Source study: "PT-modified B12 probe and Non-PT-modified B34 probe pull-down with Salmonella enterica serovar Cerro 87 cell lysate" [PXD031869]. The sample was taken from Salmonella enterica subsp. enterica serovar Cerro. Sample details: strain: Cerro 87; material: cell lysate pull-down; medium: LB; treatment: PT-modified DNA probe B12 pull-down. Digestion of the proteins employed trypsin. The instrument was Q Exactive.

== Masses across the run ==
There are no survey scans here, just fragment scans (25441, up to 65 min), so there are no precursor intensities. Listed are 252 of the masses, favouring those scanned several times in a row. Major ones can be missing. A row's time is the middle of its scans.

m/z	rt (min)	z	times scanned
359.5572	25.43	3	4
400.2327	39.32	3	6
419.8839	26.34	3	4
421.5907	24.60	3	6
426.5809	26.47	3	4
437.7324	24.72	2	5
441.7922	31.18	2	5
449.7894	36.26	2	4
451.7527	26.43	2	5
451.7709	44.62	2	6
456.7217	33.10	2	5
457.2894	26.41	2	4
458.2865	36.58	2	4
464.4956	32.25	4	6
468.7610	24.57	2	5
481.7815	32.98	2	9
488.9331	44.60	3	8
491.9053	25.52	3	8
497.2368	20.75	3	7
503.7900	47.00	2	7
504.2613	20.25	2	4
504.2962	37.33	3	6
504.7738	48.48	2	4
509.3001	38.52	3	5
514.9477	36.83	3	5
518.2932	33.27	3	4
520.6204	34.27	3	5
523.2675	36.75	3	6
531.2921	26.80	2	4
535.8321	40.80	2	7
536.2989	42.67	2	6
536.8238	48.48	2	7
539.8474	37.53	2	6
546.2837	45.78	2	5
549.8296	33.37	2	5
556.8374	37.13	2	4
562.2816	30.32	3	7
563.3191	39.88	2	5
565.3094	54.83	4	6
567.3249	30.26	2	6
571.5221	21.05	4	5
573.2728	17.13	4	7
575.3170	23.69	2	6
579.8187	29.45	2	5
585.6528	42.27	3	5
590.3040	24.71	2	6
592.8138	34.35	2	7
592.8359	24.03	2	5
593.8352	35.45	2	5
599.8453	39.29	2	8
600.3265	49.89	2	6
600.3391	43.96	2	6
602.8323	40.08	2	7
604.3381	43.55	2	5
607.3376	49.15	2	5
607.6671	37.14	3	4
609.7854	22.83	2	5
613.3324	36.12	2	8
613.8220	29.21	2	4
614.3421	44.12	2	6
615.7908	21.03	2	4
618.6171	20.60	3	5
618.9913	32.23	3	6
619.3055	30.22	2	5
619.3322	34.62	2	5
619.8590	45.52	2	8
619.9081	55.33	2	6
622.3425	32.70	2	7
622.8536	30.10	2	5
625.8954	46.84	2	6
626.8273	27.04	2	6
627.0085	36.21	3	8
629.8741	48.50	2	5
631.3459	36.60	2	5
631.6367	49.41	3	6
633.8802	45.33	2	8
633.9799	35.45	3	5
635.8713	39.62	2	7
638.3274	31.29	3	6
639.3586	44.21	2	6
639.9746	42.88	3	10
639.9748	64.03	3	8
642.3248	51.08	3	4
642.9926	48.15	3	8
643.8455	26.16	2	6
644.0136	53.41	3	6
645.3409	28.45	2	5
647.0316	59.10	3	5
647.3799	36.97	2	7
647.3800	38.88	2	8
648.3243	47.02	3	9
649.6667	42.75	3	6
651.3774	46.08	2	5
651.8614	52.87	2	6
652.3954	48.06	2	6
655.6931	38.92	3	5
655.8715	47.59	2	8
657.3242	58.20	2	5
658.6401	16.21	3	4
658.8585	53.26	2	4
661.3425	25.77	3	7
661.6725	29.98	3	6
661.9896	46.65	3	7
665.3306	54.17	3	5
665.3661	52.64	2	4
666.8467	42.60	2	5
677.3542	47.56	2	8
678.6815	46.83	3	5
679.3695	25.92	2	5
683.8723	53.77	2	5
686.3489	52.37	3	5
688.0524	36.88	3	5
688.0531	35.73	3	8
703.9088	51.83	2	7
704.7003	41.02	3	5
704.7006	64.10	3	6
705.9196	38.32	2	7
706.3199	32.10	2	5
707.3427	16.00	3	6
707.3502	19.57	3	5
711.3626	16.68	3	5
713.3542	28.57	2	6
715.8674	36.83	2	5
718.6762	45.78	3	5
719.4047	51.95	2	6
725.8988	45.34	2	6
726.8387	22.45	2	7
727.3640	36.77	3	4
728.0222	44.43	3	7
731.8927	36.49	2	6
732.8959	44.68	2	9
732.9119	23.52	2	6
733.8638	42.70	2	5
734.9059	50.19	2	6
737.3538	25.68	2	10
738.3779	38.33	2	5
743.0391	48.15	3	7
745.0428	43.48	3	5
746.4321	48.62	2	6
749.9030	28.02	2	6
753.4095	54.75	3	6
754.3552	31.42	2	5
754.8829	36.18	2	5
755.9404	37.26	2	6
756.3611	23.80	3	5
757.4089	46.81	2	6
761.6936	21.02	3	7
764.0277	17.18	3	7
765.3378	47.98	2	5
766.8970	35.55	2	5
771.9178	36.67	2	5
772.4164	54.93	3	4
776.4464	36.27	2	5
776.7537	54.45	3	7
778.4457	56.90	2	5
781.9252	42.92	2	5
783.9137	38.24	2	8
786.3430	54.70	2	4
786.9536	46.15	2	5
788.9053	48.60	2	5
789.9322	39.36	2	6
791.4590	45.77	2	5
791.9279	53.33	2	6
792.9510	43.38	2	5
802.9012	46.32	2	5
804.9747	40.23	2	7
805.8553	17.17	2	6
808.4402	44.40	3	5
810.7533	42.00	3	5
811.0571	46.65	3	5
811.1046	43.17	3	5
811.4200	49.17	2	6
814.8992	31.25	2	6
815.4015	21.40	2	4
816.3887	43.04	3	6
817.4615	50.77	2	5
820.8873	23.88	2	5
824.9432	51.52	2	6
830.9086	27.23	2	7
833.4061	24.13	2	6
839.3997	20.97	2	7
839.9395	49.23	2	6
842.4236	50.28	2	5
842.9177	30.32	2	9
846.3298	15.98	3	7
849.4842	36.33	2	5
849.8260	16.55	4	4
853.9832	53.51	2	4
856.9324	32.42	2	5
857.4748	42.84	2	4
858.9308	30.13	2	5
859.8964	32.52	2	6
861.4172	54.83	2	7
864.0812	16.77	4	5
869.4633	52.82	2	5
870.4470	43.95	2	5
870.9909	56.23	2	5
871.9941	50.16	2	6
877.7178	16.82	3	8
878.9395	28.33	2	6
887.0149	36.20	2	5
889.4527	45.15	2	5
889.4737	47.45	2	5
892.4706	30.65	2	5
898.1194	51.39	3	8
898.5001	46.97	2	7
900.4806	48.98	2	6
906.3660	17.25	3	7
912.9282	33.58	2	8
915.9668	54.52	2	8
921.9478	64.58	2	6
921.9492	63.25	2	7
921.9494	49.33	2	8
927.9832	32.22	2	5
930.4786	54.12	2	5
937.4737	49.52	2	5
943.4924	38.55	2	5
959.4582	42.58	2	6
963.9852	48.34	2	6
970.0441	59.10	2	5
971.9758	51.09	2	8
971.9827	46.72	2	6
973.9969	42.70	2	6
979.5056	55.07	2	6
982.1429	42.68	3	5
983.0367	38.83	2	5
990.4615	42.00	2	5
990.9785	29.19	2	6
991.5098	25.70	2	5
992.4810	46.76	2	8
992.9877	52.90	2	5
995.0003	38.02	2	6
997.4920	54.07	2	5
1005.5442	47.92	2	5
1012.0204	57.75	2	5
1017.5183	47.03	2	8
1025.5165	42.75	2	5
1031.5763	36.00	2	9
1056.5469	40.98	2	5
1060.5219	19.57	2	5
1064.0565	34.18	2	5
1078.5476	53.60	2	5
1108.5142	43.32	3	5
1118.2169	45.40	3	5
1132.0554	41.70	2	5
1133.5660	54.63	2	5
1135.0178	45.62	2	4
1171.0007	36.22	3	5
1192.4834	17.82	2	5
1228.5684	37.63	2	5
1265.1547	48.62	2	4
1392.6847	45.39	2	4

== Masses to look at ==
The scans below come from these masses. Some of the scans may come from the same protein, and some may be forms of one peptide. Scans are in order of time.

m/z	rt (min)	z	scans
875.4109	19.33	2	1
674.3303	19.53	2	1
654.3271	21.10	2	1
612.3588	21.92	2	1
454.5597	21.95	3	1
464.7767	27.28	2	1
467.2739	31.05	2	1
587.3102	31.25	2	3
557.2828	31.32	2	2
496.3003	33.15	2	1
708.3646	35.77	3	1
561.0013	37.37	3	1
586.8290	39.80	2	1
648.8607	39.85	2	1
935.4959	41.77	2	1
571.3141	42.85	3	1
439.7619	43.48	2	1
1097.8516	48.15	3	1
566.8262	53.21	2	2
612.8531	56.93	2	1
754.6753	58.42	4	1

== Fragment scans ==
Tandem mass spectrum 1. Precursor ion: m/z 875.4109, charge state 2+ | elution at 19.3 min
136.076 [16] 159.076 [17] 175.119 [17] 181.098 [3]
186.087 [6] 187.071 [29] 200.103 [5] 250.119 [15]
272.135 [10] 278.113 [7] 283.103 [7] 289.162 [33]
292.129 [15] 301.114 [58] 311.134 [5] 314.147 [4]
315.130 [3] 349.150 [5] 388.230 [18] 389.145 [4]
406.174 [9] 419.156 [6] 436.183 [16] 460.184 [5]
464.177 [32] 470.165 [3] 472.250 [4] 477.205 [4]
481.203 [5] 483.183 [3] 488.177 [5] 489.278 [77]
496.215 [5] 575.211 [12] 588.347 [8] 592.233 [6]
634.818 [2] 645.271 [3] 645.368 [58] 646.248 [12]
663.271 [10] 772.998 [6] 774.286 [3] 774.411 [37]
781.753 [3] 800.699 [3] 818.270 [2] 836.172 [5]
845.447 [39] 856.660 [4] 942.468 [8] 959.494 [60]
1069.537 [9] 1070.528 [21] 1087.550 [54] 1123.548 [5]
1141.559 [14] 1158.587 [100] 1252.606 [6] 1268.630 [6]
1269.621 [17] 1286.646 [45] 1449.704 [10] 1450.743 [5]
Ions assigned: 175.119 = y1 | 289.162 = y2 | 388.230 = y3 | 489.278 = y4 | 588.347 = y5 | 645.368 = y6 | 774.411 = y7 | 845.447 = y8 | 959.494 = y9 | 1087.550 = y10 | 1158.587 = y11 | 1286.646 = y12 | 1449.704 = y13 | 187.071 = b2 | 301.114 = b3 | 464.177 = b4 | 592.233 = b5 | 663.271 = b6 | 272.135 = y2-NH3 | 472.250 = y4-NH3 | 942.468 = y9-NH3 | 1069.537 = y10-H2O | 1070.528 = y10-NH3 | 1141.559 = y11-NH3 | 1268.630 = y12-H2O | 1269.621 = y12-NH3 | 634.818 = y12-H2O 2+ | 283.103 = b3-H2O | 575.211 = b5-NH3 | 646.248 = b6-NH3 | 159.076 = a2 | 436.183 = a4 | 186.087 = int(AN) | 200.103 = int(QA) | 250.119 = int(NY-CO) | 278.113 = int(NY) | 292.129 = int(YQ) | 314.147 = int(AQN) | 315.130 = int(NAE) | 349.150 = int(ANY) | 406.174 = int(NYQ) | 136.076 = imm Y
Possible peptides:
- DANYQAQNAEGVTVNR - 99%

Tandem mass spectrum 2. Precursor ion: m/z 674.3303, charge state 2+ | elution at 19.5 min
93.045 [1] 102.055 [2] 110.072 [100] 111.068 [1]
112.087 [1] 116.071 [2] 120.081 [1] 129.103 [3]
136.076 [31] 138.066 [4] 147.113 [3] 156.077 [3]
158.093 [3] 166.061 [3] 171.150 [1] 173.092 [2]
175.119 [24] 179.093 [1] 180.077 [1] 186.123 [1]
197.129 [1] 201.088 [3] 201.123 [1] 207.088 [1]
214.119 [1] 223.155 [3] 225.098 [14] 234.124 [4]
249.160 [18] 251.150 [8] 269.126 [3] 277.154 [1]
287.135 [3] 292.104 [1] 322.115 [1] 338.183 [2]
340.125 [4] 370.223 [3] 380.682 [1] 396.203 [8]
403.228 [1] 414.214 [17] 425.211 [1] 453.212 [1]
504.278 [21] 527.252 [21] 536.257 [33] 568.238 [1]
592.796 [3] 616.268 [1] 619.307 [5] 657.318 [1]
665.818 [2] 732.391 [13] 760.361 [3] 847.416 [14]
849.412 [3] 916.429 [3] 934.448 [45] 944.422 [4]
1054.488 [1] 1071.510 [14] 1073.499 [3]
Ions assigned: 175.119 = y1 | 403.228 = y3 | 504.278 = y4 | 619.307 = y5 | 732.391 = y6 | 847.416 = y7 | 934.448 = y8 | 1071.510 = y9 | 536.257 = y9 2+ | 592.796 = y10 2+ | 277.154 = b2 | 414.214 = b3 | 616.268 = b5 | 158.093 = y1-NH3 | 287.135 = y2-NH3 | 916.429 = y8-H2O | 1054.488 = y9-NH3 | 527.252 = y9-H2O 2+ | 396.203 = b3-H2O | 249.160 = a2 | 665.818 = prec-NH3 2+ | 201.123 = int(TV) | 207.088 = int(HS-H2O) | 223.155 = int(LH-CO) | 225.098 = int(HS) | 251.150 = int(LH) | 322.115 = int(HSD-H2O) | 338.183 = int(LHS) | 340.125 = int(HSD) | 453.212 = int(LHSD) | 102.055 = imm E | 110.072 = imm H | 112.087 = imm R-NH3 | 136.076 = imm Y
Possible peptides:
- YLHSDIDTVER - 99%

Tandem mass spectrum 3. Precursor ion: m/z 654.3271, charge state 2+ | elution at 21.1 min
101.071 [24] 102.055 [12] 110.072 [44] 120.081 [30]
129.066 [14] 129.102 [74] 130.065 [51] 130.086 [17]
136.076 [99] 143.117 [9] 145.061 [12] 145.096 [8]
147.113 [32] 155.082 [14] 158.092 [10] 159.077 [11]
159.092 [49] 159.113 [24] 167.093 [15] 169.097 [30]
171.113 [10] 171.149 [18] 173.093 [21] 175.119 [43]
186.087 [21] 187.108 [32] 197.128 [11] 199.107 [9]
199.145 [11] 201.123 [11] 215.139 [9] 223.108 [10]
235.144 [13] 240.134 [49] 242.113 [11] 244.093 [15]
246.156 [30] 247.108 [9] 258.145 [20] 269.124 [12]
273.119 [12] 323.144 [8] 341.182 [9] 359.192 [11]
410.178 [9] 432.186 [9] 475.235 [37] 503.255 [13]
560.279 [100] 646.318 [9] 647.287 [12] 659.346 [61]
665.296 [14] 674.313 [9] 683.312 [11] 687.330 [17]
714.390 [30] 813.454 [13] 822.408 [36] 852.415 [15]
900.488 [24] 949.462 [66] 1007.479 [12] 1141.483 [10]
Ions assigned: 147.113 = y1 | 852.415 = y7 | 949.462 = y8 | 475.235 = y8 2+ | 187.108 = b2 | 258.145 = b3 | 359.192 = b4 | 129.102 = y1-H2O | 130.086 = y1-NH3 | 169.097 = b2-H2O | 240.134 = b3-H2O | 341.182 = b4-H2O | 159.113 = a2 | 269.124 = int(PGN) | 432.186 = int(PGNY) | 674.313 = int(PGNYEL) | 102.055 = imm E | 136.076 = imm Y
Possible peptides:
- VSATPGNYELEK - 80%

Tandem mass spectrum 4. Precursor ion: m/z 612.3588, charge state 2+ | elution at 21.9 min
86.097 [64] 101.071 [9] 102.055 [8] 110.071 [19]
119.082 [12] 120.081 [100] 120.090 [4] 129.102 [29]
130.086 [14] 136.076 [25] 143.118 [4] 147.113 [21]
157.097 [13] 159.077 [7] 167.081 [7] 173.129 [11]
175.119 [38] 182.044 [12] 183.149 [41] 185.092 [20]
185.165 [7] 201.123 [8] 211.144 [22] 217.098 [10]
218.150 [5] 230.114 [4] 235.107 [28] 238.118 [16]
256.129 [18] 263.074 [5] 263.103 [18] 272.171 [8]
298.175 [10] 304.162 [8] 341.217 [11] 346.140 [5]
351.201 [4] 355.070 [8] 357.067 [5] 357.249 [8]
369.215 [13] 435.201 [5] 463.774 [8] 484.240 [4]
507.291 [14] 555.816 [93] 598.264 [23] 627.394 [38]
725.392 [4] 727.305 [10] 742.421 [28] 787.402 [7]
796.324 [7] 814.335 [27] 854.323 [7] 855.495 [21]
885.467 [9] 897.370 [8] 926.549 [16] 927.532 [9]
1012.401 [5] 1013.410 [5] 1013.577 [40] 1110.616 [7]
Ions assigned: 147.113 = y1 | 357.249 = y3 | 627.394 = y5 | 742.421 = y6 | 855.495 = y7 | 926.549 = y8 | 463.774 = y8 2+ | 1013.577 = y9 | 507.291 = y9 2+ | 1110.616 = y10 | 555.816 = y10 2+ | 211.144 = b2 | 298.175 = b3 | 369.215 = b4 | 129.102 = y1-H2O | 130.086 = y1-NH3 | 725.392 = y6-NH3 | 351.201 = b4-H2O | 183.149 = a2 | 341.217 = a4 | 157.097 = int(PS-CO) | 159.077 = int(SA) | 167.081 = int(PS-H2O) | 185.092 = int(PS) | 238.118 = int(PSA-H2O) | 256.129 = int(PSA) | 484.240 = int(PSALD) | 86.097 = imm L/I
Possible peptides:
- LPSALDNRPLK - 99%
Looks chimeric with: FDM(ox)SEYMER, charge 2, m/z 612.24; its peaks: 175.119 = y1 | 263.103 = b2 | 304.162 = y2 | 435.201 = y3 | 598.264 = y4 | 727.305 = y5 | 814.335 = y6

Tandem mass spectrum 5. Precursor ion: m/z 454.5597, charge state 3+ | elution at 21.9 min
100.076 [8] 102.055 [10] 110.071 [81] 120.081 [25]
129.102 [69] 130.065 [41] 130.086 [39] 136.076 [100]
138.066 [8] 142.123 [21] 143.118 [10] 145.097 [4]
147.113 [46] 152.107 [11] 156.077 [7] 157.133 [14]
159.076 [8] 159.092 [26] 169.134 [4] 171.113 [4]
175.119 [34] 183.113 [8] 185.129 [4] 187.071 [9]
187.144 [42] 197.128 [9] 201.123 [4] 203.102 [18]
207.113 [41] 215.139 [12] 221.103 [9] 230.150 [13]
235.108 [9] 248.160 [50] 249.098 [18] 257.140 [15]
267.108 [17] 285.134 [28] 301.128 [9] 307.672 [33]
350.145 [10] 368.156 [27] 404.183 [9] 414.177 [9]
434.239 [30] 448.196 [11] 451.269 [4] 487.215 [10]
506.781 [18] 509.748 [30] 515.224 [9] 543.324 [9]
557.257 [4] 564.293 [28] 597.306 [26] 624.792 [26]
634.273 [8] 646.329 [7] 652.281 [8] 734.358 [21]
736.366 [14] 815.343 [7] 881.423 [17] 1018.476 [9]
Ions assigned: 147.113 = y1 | 248.160 = y2 | 434.239 = y3 | 597.306 = y4 | 734.358 = y5 | 881.423 = y6 | 509.748 = y7 2+ | 624.792 = y9 2+ | 215.139 = b2 | 129.102 = y1-H2O | 130.086 = y1-NH3 | 230.150 = y2-H2O | 197.128 = b2-H2O | 187.144 = a2 | 249.098 = int(EH-H2O) | 257.140 = int(HF-CO) | 267.108 = int(EH) | 285.134 = int(HF) | 301.128 = int(HY) | 350.145 = int(TEH-H2O) | 368.156 = int(TEH) | 414.177 = int(EHF) | 448.196 = int(FHY) | 515.224 = int(TEHF) | 634.273 = int(FHYW) | 102.055 = imm E | 110.071 = imm H | 120.081 = imm F | 136.076 = imm Y | 159.092 = imm W
Possible peptides:
- LTEHFHYWTK - 99%

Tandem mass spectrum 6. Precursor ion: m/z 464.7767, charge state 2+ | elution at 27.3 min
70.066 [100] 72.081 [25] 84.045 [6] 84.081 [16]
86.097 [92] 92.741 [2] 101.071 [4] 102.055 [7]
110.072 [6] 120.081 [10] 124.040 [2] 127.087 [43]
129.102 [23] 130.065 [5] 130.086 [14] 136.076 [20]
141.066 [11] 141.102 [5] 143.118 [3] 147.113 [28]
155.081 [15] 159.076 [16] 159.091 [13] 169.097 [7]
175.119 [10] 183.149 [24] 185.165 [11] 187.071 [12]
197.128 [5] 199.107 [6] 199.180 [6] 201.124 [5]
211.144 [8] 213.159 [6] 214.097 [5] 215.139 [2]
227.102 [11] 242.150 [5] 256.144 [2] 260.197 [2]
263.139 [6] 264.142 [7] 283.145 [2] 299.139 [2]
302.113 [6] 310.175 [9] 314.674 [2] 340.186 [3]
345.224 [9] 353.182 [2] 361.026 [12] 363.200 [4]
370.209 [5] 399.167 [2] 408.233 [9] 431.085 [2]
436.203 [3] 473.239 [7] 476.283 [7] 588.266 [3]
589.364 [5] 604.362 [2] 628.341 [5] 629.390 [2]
Ions assigned: 175.119 = y1 | 363.200 = y3 | 476.283 = y4 | 589.364 = y5 | 408.233 = y7 2+ | 211.144 = b2 | 340.186 = b3 | 183.149 = a2 | 70.066 = imm P | 84.045 = imm E-H2O | 86.097 = imm L/I | 102.055 = imm E
Possible peptides:
- LPELITSR - 35%
- LPELLTSR - 35%

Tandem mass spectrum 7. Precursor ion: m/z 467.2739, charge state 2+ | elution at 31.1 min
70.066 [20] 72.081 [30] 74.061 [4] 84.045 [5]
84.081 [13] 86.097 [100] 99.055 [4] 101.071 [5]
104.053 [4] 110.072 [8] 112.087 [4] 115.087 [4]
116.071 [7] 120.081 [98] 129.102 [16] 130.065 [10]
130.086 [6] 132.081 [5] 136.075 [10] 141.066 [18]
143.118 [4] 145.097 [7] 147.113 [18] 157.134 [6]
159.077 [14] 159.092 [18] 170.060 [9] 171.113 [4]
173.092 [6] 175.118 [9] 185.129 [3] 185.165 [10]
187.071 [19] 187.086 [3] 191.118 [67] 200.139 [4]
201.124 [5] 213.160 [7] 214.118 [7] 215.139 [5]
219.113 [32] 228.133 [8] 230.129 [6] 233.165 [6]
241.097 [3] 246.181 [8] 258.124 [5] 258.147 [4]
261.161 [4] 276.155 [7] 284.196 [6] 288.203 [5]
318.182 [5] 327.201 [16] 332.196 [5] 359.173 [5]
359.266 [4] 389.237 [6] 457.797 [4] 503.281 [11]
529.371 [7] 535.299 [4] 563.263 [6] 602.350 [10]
Ions assigned: 147.113 = y1 | 276.155 = y2 | 389.237 = y3 | 503.281 = y4 | 602.350 = y5 | 219.113 = b2 | 332.196 = b3 | 129.102 = y1-H2O | 130.086 = y1-NH3 | 258.147 = y2-H2O | 191.118 = a2 | 185.165 = int(LV-CO) | 200.139 = int(NI-CO) | 213.160 = int(LV) | 214.118 = int(VN) | 228.133 = int(NI) | 233.165 = int(FL-CO) | 261.161 = int(FL) | 327.201 = int(LVN) | 72.081 = imm V | 84.045 = imm E-H2O | 84.081 = imm K-NH3 | 86.097 = imm L/I | 120.081 = imm F
Possible peptides:
- AFLVNIEK - 99%

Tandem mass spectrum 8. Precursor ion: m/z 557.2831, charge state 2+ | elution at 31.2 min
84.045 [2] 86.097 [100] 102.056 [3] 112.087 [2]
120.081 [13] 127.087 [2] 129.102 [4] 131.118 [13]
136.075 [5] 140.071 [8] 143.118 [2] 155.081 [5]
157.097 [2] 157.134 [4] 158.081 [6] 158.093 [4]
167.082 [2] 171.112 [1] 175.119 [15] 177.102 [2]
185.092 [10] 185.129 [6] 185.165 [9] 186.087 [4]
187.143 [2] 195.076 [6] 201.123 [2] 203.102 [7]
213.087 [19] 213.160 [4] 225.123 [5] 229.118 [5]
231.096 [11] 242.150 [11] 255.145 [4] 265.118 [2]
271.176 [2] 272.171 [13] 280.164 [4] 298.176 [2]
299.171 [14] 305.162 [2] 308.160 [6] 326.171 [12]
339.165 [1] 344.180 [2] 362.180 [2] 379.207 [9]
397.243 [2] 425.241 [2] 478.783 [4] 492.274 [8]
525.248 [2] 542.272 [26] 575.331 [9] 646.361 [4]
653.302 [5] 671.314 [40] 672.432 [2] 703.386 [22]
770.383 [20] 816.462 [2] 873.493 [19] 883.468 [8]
Ions assigned: 175.119 = y1 | 379.207 = y3 | 542.272 = y4 | 671.314 = y5 | 770.383 = y6 | 883.468 = y7 | 231.096 = b2 | 344.180 = b3 | 158.093 = y1-NH3 | 305.162 = y2-NH3 | 362.180 = y3-NH3 | 525.248 = y4-NH3 | 653.302 = y5-H2O | 213.087 = b2-H2O | 326.171 = b3-H2O | 425.241 = b4-H2O | 102.056 = a1 | 203.102 = a2 | 185.165 = int(LV-CO) | 201.123 = int(VE-CO) | 213.160 = int(LV) | 229.118 = int(VE) | 84.045 = imm E-H2O | 86.097 = imm L/I | 112.087 = imm R-NH3 | 120.081 = imm F | 136.075 = imm Y
Possible peptides:
- ETLVEYGFR - 99%
Looks chimeric with: IQGIGAGFVPR, charge 2, m/z 557.82; its peaks: 242.150 = b2 | 272.171 = y2 | 299.171 = b3 | 575.331 = y5 | 703.386 = y7 | 873.493 = y9

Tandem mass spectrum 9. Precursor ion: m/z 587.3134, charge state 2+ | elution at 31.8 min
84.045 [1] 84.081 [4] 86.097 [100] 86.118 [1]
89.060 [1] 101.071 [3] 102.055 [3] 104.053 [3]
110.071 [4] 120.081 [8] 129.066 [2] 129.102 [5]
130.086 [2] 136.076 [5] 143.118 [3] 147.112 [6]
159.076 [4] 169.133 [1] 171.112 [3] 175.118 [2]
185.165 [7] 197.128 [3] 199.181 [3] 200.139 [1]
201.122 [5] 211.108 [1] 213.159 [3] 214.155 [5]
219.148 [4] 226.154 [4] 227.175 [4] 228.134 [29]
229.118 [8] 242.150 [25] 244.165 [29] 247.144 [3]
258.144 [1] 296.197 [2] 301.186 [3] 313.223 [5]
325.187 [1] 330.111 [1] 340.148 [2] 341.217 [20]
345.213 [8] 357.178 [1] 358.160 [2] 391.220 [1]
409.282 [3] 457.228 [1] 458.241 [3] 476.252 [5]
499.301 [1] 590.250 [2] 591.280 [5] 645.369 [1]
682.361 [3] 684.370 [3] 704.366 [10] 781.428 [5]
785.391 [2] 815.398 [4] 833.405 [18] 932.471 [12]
Ions assigned: 147.112 = y1 | 244.165 = y2 | 345.213 = y3 | 476.252 = y4 | 591.280 = y5 | 704.366 = y6 | 833.405 = y7 | 932.471 = y8 | 129.066 = b2 | 242.150 = b3 | 341.217 = b4 | 129.102 = y1-H2O | 130.086 = y1-NH3 | 226.154 = y2-H2O | 458.241 = y4-H2O | 815.398 = y7-H2O | 101.071 = a2 | 214.155 = a3 | 313.223 = a4 | 143.118 = int(GI-CO) | 171.112 = int(GI) | 185.165 = int(IV-CO) | 201.122 = int(VE-CO) | 211.108 = int(VE-H2O) | 213.159 = int(IV) | 229.118 = int(VE) | 340.148 = int(ELD-H2O) | 358.160 = int(ELD) | 457.228 = int(VELD) | 84.045 = imm E-H2O | 84.081 = imm K-NH3 | 86.097 = imm L/I | 102.055 = imm E | 104.053 = imm M
Possible peptides:
- AGIVELDMTPK - 99%

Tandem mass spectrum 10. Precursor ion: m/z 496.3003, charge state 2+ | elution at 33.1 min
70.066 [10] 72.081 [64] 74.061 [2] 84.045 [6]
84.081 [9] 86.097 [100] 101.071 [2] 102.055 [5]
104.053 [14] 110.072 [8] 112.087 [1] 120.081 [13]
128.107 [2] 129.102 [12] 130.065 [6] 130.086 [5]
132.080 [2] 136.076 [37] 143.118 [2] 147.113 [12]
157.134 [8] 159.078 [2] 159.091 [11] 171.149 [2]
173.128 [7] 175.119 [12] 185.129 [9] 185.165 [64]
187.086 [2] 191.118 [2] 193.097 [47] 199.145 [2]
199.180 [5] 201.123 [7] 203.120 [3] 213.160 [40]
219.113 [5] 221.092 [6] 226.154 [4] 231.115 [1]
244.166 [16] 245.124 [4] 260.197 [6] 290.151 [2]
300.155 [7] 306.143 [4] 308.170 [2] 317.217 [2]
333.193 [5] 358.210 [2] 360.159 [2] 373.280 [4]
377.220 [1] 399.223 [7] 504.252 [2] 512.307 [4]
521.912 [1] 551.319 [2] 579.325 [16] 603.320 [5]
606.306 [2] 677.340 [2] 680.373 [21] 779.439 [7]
Ions assigned: 175.119 = y1 | 579.325 = y5 | 680.373 = y6 | 779.439 = y7 | 213.160 = b2 | 245.124 = y2-NH3 | 358.210 = y3-NH3 | 185.165 = a2 | 159.078 = int(TG) | 171.149 = int(VV-CO) | 173.128 = int(VT-CO) | 199.145 = int(VV) | 201.123 = int(VT) | 306.143 = int(TGF) | 72.081 = imm V | 74.061 = imm T | 86.097 = imm L/I | 112.087 = imm R-NH3 | 120.081 = imm F
Possible peptides:
- LVVTGFISR - 55%

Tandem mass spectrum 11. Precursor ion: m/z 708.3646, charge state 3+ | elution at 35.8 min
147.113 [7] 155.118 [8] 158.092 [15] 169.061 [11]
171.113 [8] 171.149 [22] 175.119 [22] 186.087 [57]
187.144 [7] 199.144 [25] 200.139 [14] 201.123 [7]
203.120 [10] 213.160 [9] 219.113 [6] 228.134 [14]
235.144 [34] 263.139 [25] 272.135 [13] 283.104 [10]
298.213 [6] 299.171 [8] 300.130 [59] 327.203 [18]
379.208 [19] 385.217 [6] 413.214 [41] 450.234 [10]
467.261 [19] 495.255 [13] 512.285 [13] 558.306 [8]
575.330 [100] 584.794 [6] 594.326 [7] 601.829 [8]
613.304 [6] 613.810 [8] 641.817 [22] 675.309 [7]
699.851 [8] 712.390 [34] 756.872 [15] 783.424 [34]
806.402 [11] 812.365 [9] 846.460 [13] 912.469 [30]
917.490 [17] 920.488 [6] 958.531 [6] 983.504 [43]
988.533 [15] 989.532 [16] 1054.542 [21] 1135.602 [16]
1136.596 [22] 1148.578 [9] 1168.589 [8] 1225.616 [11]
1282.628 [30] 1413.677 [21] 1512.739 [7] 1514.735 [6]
Ions assigned: 175.119 = y1 | 379.208 = y3 | 575.330 = y5 | 712.390 = y6 | 783.424 = y7 | 912.469 = y8 | 983.504 = y9 | 1054.542 = y10 | 1168.589 = y11 | 584.794 = y11 2+ | 1225.616 = y12 | 613.304 = y12 2+ | 1282.628 = y13 | 641.817 = y13 2+ | 1413.677 = y14 | 1512.739 = y15 | 756.872 = y15 2+ | 806.402 = y16 2+ | 186.087 = b2 | 300.130 = b3 | 413.214 = b4 | 512.285 = b5 | 558.306 = y5-NH3 | 169.061 = b2-NH3 | 283.104 = b3-NH3 | 495.255 = b5-NH3 | 594.326 = b6-NH3 | 158.092 = a2 | 272.135 = a3 | 385.217 = a4 | 171.149 = int(VV-CO) | 199.144 = int(VV) | 200.139 = int(NL-CO) | 213.160 = int(LV) | 228.134 = int(NL) | 298.213 = int(VVV) | 299.171 = int(ANL) | 327.203 = int(NLV) | 613.810 = y12 2+ isotope
Possible peptides:
- NANLVVVMGGNAAEAHPVGFR - 99%

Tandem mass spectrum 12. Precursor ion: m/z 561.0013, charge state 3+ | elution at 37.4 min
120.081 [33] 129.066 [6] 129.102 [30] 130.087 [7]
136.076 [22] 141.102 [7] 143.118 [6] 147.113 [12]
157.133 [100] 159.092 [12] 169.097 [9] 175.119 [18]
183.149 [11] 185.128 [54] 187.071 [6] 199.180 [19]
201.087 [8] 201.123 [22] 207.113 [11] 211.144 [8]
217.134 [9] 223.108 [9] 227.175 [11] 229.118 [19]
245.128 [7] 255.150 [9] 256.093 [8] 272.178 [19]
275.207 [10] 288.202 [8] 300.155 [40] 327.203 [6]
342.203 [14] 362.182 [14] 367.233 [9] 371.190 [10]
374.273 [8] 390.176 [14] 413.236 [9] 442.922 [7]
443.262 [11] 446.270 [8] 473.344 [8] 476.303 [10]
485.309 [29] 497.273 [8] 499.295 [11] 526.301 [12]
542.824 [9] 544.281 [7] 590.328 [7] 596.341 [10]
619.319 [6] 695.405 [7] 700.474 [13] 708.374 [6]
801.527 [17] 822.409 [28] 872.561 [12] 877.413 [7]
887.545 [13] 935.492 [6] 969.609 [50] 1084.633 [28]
Ions assigned: 147.113 = y1 | 275.207 = y2 | 374.273 = y3 | 473.344 = y4 | 700.474 = y7 | 801.527 = y8 | 872.561 = y9 | 969.609 = y10 | 485.309 = y10 2+ | 1084.633 = y11 | 542.824 = y11 2+ | 185.128 = b2 | 371.190 = b4 | 129.102 = y1-H2O | 130.087 = y1-NH3 | 476.303 = y10-H2O 2+ | 157.133 = a2 | 300.155 = int(LAD) | 327.203 = int(GAVV) | 342.203 = int(DLI) | 413.236 = int(LADL) | 497.273 = int(PATGAV)
Possible peptides:
- ALADLIDPATGAVVVKK - 99%

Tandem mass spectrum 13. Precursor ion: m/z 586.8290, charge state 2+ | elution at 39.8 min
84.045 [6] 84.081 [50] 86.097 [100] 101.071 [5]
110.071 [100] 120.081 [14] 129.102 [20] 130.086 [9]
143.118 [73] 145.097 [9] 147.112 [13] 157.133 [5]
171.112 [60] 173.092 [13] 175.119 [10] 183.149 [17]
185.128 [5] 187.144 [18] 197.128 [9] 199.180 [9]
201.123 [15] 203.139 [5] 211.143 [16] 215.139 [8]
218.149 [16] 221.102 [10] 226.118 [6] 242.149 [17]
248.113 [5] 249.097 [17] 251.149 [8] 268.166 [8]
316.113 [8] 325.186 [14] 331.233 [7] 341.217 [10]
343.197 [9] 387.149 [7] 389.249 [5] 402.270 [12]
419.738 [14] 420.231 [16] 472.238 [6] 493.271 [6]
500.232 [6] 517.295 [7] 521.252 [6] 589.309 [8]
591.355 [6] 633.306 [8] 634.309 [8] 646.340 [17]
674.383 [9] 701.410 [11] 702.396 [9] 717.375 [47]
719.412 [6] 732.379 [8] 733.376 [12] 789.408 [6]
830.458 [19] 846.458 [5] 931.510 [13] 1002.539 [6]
Ions assigned: 147.112 = y1 | 218.149 = y2 | 331.233 = y3 | 402.270 = y4 | 517.295 = y5 | 646.340 = y6 | 717.375 = y7 | 830.458 = y8 | 931.510 = y9 | 1002.539 = y10 | 171.112 = b2 | 242.149 = b3 | 343.197 = b4 | 129.102 = y1-H2O | 130.086 = y1-NH3 | 201.123 = y2-NH3 | 325.186 = b4-H2O | 143.118 = a2 | 145.097 = int(AT-CO) | 157.133 = int(LA-CO) | 173.092 = int(AT) | 185.128 = int(LA) | 187.144 = int(TL-CO) | 197.128 = int(TL-H2O) | 215.139 = int(TL) | 316.113 = int(AED) | 387.149 = int(AEDA) | 84.045 = imm E-H2O | 84.081 = imm K-NH3 | 86.097 = imm L/I
Possible peptides:
- GLATLAEDALAK - 99%

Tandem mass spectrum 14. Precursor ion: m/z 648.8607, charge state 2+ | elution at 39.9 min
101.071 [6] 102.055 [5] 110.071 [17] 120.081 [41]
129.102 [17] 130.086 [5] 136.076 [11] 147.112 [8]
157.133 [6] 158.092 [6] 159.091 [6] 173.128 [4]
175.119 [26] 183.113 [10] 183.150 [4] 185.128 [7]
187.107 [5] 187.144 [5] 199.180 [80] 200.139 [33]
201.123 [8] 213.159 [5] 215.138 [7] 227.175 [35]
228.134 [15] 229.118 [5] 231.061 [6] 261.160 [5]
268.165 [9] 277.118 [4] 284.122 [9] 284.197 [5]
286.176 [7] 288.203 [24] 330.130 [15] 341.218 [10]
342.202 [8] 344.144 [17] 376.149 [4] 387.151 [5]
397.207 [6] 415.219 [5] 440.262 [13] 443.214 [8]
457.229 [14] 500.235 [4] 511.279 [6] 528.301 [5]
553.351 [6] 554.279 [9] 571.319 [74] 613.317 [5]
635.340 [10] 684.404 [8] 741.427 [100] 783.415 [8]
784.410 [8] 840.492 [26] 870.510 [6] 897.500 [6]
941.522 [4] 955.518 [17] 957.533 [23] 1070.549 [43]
Ions assigned: 175.119 = y1 | 288.203 = y2 | 571.319 = y5 | 684.404 = y6 | 741.427 = y7 | 840.492 = y8 | 955.518 = y9 | 1070.549 = y10 | 227.175 = b2 | 342.202 = b3 | 457.229 = b4 | 613.317 = b6 | 158.092 = y1-NH3 | 199.180 = a2 | 201.123 = int(LD-CO) | 229.118 = int(LD) | 231.061 = int(DD) | 268.165 = int(GLP) | 284.122 = int(PGE) | 330.130 = int(DDV) | 344.144 = int(LDD) | 387.151 = int(DDVG) | 397.207 = int(LPGE) | 443.214 = int(LDDV) | 102.055 = imm E
Possible peptides:
- LLDDVGLPGELR - 99%

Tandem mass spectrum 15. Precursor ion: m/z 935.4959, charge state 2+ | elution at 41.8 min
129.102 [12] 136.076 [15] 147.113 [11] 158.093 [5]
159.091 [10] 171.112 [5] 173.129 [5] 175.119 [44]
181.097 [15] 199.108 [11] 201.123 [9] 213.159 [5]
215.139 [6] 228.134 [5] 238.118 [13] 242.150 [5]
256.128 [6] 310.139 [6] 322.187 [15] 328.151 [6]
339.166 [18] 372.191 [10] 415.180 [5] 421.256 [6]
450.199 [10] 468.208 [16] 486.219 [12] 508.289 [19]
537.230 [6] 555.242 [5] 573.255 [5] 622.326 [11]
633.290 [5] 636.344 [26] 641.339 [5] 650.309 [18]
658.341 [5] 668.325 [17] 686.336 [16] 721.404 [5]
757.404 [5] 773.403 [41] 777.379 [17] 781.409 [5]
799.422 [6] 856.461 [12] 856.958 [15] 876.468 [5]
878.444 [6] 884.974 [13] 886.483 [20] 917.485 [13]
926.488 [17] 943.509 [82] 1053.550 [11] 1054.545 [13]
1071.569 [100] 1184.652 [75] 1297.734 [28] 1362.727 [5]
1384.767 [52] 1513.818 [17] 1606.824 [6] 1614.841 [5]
Ions assigned: 175.119 = y1 | 322.187 = y2 | 421.256 = y3 | 508.289 = y4 | 636.344 = y5 | 773.403 = y6 | 886.483 = y7 | 943.509 = y8 | 1071.569 = y9 | 1184.652 = y10 | 1297.734 = y11 | 1384.767 = y12 | 1513.818 = y13 | 757.404 = y13 2+ | 1614.841 = y14 | 856.461 = y15 2+ | 884.974 = y16 2+ | 256.128 = b3 | 486.219 = b5 | 573.255 = b6 | 686.336 = b7 | 799.422 = b8 | 158.093 = y1-NH3 | 1053.550 = y9-H2O | 1054.545 = y9-NH3 | 876.468 = y16-NH3 2+ | 238.118 = b3-H2O | 339.166 = b4-H2O | 468.208 = b5-H2O | 555.242 = b6-H2O | 668.325 = b7-H2O | 781.409 = b8-H2O | 228.134 = a3 | 658.341 = a7 | 926.488 = prec-H2O 2+ | 171.112 = int(GL) | 173.129 = int(SL-CO) | 181.097 = int(PT-H2O) | 199.108 = int(PT) | 201.123 = int(SL) | 242.150 = int(IQ) | 310.139 = int(PTE-H2O) | 328.151 = int(PTE) | 415.180 = int(PTES) | 856.958 = y15 2+ isotope
Possible peptides:
- TGPTESLIQGLHQSVFR - 99%

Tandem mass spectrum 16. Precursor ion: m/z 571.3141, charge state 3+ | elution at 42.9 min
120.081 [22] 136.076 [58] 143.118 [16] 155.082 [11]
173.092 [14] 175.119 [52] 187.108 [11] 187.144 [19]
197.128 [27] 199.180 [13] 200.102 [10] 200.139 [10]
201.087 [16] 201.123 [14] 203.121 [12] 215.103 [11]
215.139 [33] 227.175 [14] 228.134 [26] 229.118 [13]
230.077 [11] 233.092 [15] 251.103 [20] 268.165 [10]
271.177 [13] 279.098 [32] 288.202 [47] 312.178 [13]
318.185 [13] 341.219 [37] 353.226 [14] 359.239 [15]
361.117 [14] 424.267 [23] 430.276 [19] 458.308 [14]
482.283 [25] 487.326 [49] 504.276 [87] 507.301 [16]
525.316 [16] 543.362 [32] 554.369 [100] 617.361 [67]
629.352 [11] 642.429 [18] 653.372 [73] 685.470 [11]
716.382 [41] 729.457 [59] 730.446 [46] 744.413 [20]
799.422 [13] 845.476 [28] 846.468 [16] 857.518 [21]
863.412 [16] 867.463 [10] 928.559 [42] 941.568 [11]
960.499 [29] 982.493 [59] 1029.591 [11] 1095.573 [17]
Ions assigned: 175.119 = y1 | 288.202 = y2 | 504.276 = y4 | 617.361 = y5 | 730.446 = y6 | 845.476 = y7 | 960.499 = y8 | 353.226 = b3 | 424.267 = b4 | 525.316 = b5 | 653.372 = b6 | 867.463 = b8 | 982.493 = b9 | 1095.573 = b10 | 271.177 = y2-NH3 | 507.301 = b5-H2O | 318.185 = b6-H2O 2+ | 268.165 = int(PVA)
Possible peptides:
- RPVATQVDDLLSEIR - 99%

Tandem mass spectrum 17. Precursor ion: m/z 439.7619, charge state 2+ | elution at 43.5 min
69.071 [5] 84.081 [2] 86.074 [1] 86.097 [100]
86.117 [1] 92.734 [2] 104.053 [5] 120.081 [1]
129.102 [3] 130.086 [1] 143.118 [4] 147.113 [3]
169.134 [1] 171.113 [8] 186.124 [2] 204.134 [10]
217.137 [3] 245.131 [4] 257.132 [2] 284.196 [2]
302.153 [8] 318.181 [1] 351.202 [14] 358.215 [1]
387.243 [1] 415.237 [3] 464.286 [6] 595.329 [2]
Ions assigned: 147.113 = y1 | 204.134 = y2 | 351.202 = y3 | 464.286 = y4 | 595.329 = y5 | 171.113 = b2 | 284.196 = b3 | 415.237 = b4 | 129.102 = y1-H2O | 130.086 = y1-NH3 | 186.124 = y2-H2O | 143.118 = a2 | 387.243 = a4 | 217.137 = int(LM-CO) | 245.131 = int(LM) | 302.153 = int(GLM) | 318.181 = int(LFG) | 358.215 = int(LML) | 84.081 = imm K-NH3 | 86.097 = imm L/I | 104.053 = imm M | 120.081 = imm F
Possible peptides:
- IGLMLFGK - 99%

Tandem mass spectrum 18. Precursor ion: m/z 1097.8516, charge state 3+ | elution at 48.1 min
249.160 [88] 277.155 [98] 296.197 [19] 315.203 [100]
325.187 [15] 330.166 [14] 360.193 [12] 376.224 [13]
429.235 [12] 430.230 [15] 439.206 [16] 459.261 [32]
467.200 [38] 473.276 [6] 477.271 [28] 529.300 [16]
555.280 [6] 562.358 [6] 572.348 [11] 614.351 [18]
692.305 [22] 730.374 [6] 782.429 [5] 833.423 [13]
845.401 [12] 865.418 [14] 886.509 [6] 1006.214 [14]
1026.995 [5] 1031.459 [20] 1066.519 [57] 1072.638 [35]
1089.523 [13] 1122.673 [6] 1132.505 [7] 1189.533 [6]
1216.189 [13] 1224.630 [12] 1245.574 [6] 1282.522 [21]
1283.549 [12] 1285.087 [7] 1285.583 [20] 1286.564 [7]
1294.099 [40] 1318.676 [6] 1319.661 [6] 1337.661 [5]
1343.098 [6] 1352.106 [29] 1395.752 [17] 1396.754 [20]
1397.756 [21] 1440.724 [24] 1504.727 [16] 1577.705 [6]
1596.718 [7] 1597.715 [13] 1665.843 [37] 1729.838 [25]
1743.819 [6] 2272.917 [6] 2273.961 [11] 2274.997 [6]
Ions assigned: 315.203 = y3 | 430.230 = y4 | 529.300 = y5 | 845.401 = y8 | 1031.459 = y10 | 1596.718 = y14 | 1245.574 = y22 2+ | 1294.099 = y23 2+ | 277.155 = b2 | 376.224 = b3 | 477.271 = b4 | 1285.087 = y23-H2O 2+ | 1285.583 = y23-NH3 2+ | 1343.098 = y24-NH3 2+ | 459.261 = b4-H2O | 572.348 = b5-H2O | 249.160 = a2 | 325.187 = int(PLN) | 330.166 = int(TID) | 429.235 = int(VTID) | 555.280 = int(PLNTE) | 1597.715 = y14 isotope
Possible peptides:
- YLVTIDPLNTETSTFWQNHGESNDVDPAK - 90%

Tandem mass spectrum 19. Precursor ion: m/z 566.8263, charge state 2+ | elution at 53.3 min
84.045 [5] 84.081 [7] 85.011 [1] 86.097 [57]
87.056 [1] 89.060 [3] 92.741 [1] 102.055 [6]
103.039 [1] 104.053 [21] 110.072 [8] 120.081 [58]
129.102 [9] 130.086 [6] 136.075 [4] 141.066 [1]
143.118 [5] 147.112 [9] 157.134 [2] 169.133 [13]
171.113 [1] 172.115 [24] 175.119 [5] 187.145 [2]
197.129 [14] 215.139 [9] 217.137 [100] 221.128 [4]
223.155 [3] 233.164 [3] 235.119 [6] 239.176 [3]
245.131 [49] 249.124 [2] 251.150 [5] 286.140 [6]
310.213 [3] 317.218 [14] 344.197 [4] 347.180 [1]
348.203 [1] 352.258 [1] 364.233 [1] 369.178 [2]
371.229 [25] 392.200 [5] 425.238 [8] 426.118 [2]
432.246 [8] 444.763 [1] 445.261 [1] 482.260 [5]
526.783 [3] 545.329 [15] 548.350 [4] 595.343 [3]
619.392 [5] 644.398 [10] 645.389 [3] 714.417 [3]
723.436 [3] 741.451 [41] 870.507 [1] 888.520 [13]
Ions assigned: none made
Possible peptides: unassigned

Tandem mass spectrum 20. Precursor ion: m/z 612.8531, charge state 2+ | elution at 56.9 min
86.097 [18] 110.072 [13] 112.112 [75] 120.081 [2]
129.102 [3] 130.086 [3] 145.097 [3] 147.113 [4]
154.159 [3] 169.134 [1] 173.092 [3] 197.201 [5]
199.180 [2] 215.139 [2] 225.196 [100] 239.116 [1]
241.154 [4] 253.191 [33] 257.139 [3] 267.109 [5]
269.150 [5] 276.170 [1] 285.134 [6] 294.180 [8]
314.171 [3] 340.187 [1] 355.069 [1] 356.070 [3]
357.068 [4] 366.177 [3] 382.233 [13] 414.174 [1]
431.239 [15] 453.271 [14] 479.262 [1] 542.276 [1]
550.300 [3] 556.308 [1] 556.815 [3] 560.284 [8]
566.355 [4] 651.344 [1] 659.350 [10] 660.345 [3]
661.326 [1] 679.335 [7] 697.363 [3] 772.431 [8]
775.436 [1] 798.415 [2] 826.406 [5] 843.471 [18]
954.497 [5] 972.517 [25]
Ions assigned: 147.113 = y1 | 659.350 = y6 | 772.431 = y7 | 340.187 = b3 | 453.271 = b4 | 566.355 = b5 | 129.102 = y1-H2O | 130.086 = y1-NH3 | 215.139 = a2 | 86.097 = imm L/I
Possible peptides:
- ELPLLNAVNNK - 40%

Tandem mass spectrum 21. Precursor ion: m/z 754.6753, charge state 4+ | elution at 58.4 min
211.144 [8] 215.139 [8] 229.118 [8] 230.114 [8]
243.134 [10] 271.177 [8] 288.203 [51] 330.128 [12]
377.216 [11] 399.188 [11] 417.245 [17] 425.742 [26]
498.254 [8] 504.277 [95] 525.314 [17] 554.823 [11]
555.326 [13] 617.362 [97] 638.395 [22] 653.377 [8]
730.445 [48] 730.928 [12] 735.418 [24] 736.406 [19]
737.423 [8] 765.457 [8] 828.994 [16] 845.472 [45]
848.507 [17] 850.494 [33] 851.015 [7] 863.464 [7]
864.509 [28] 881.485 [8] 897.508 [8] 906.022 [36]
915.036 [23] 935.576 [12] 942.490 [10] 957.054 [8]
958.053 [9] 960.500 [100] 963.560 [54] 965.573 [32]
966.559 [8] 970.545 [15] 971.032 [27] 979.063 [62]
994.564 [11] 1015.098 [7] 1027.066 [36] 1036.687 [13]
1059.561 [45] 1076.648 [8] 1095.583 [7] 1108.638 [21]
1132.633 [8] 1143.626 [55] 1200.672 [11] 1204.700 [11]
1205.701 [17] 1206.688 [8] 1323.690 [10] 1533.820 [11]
Relative to scan 16, this peptide measures about 1303.75 Da heavier. Shared peaks include that scan's y2, y4, y5, y6, y7 and y8.
Ions assigned: 288.203 = y2 | 417.245 = y3 | 504.277 = y4 | 617.362 = y5 | 730.445 = y6 | 845.472 = y7 | 960.500 = y8 | 1059.561 = y9 | 1027.066 = y18 2+ | 525.314 = b5 | 638.395 = b6 | 377.216 = b7 2+ | 425.742 = b8 2+ | 963.560 = b9 | 1076.648 = b10 | 730.928 = b13 2+ | 828.994 = b15 2+ | 864.509 = b16 2+ | 915.036 = b17 2+ | 979.063 = b18 2+ | 1143.626 = b21 2+ | 271.177 = y2-NH3 | 942.490 = y8-H2O | 735.418 = b7-H2O | 736.406 = b7-NH3 | 211.144 = int(PI) | 215.139 = int(IE-CO) | 229.118 = int(LD) | 230.114 = int(TQ) | 243.134 = int(IE) | 330.128 = int(VDD)
Possible peptides:
- RPTGLLDPIIEVRPVATQVDDLLSEIR - 99%

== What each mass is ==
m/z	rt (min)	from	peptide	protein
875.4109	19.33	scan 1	DANYQAQNAEGVTVNR	fdnG
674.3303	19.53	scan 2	YLHSDIDTVER	uvrB
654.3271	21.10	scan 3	VSATPGNYELEK (uncertain)	uvrB, if the peptide is right
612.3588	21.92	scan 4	LPSALDNRPLK	uvrB
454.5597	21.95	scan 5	LTEHFHYWTK	fdnG
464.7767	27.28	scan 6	LPELITSR (only a guess)	csdA, if the peptide is right
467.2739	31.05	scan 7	AFLVNIEK	a variant or close relative of fdnG
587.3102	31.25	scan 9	AGIVELDMTPK	uvrB
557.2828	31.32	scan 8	ETLVEYGFR	uvrB
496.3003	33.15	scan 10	LVVTGFISR (uncertain)	Bifunctional aspartokinase/homoserine dehydrogenase (A0A2T9Q560), if the peptide is right
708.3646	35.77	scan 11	NANLVVVMGGNAAEAHPVGFR	fdnG
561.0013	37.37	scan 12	ALADLIDPATGAVVVKK	fdnG
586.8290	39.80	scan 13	GLATLAEDALAK	csdA
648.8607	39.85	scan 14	LLDDVGLPGELR	Bifunctional aspartokinase/homoserine dehydrogenase (A0A2T9Q560)
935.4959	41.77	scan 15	TGPTESLIQGLHQSVFR	Bifunctional aspartokinase/homoserine dehydrogenase (A0A2T9Q560)
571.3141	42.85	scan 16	RPVATQVDDLLSEIR	uvrB
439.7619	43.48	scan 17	IGLMLFGK	Bifunctional aspartokinase/homoserine dehydrogenase (A0A2T9Q560)
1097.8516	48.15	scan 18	YLVTIDPLNTETSTFWQNHGESNDVDPAK	fdnG
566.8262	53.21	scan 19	unknown	-
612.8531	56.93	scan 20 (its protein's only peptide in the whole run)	ELPLLNAVNNK (only a guess)	Replication endonuclease (A0A7Z1PDL9), if the peptide is right (rests on one peptide)
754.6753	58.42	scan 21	RPTGLLDPIIEVRPVATQVDDLLSEIR	uvrB

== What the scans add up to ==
- Scans 1, 5, 7, 11, 12 and 18: 6 peptides of Formate dehydrogenase-N subunit alpha (fdnG, A0A3V4R175) or of its close relatives.
- Scans 2, 4, 8, 9, 16 and 21: 6 peptides of UvrABC system protein B (uvrB, Q8ZQQ4). These scans cover residues 359-378, 414-440, 475-485 and 620-630 of its 673 residues. Scan 3 may belong here too.
- Scans 14, 15 and 17: 3 peptides of Bifunctional aspartokinase/homoserine dehydrogenase (A6E75_14175, A0A2T9Q560). These scans cover residues 375-386, 438-454 and 459-466 of its 810 residues. Scan 10 may belong here too.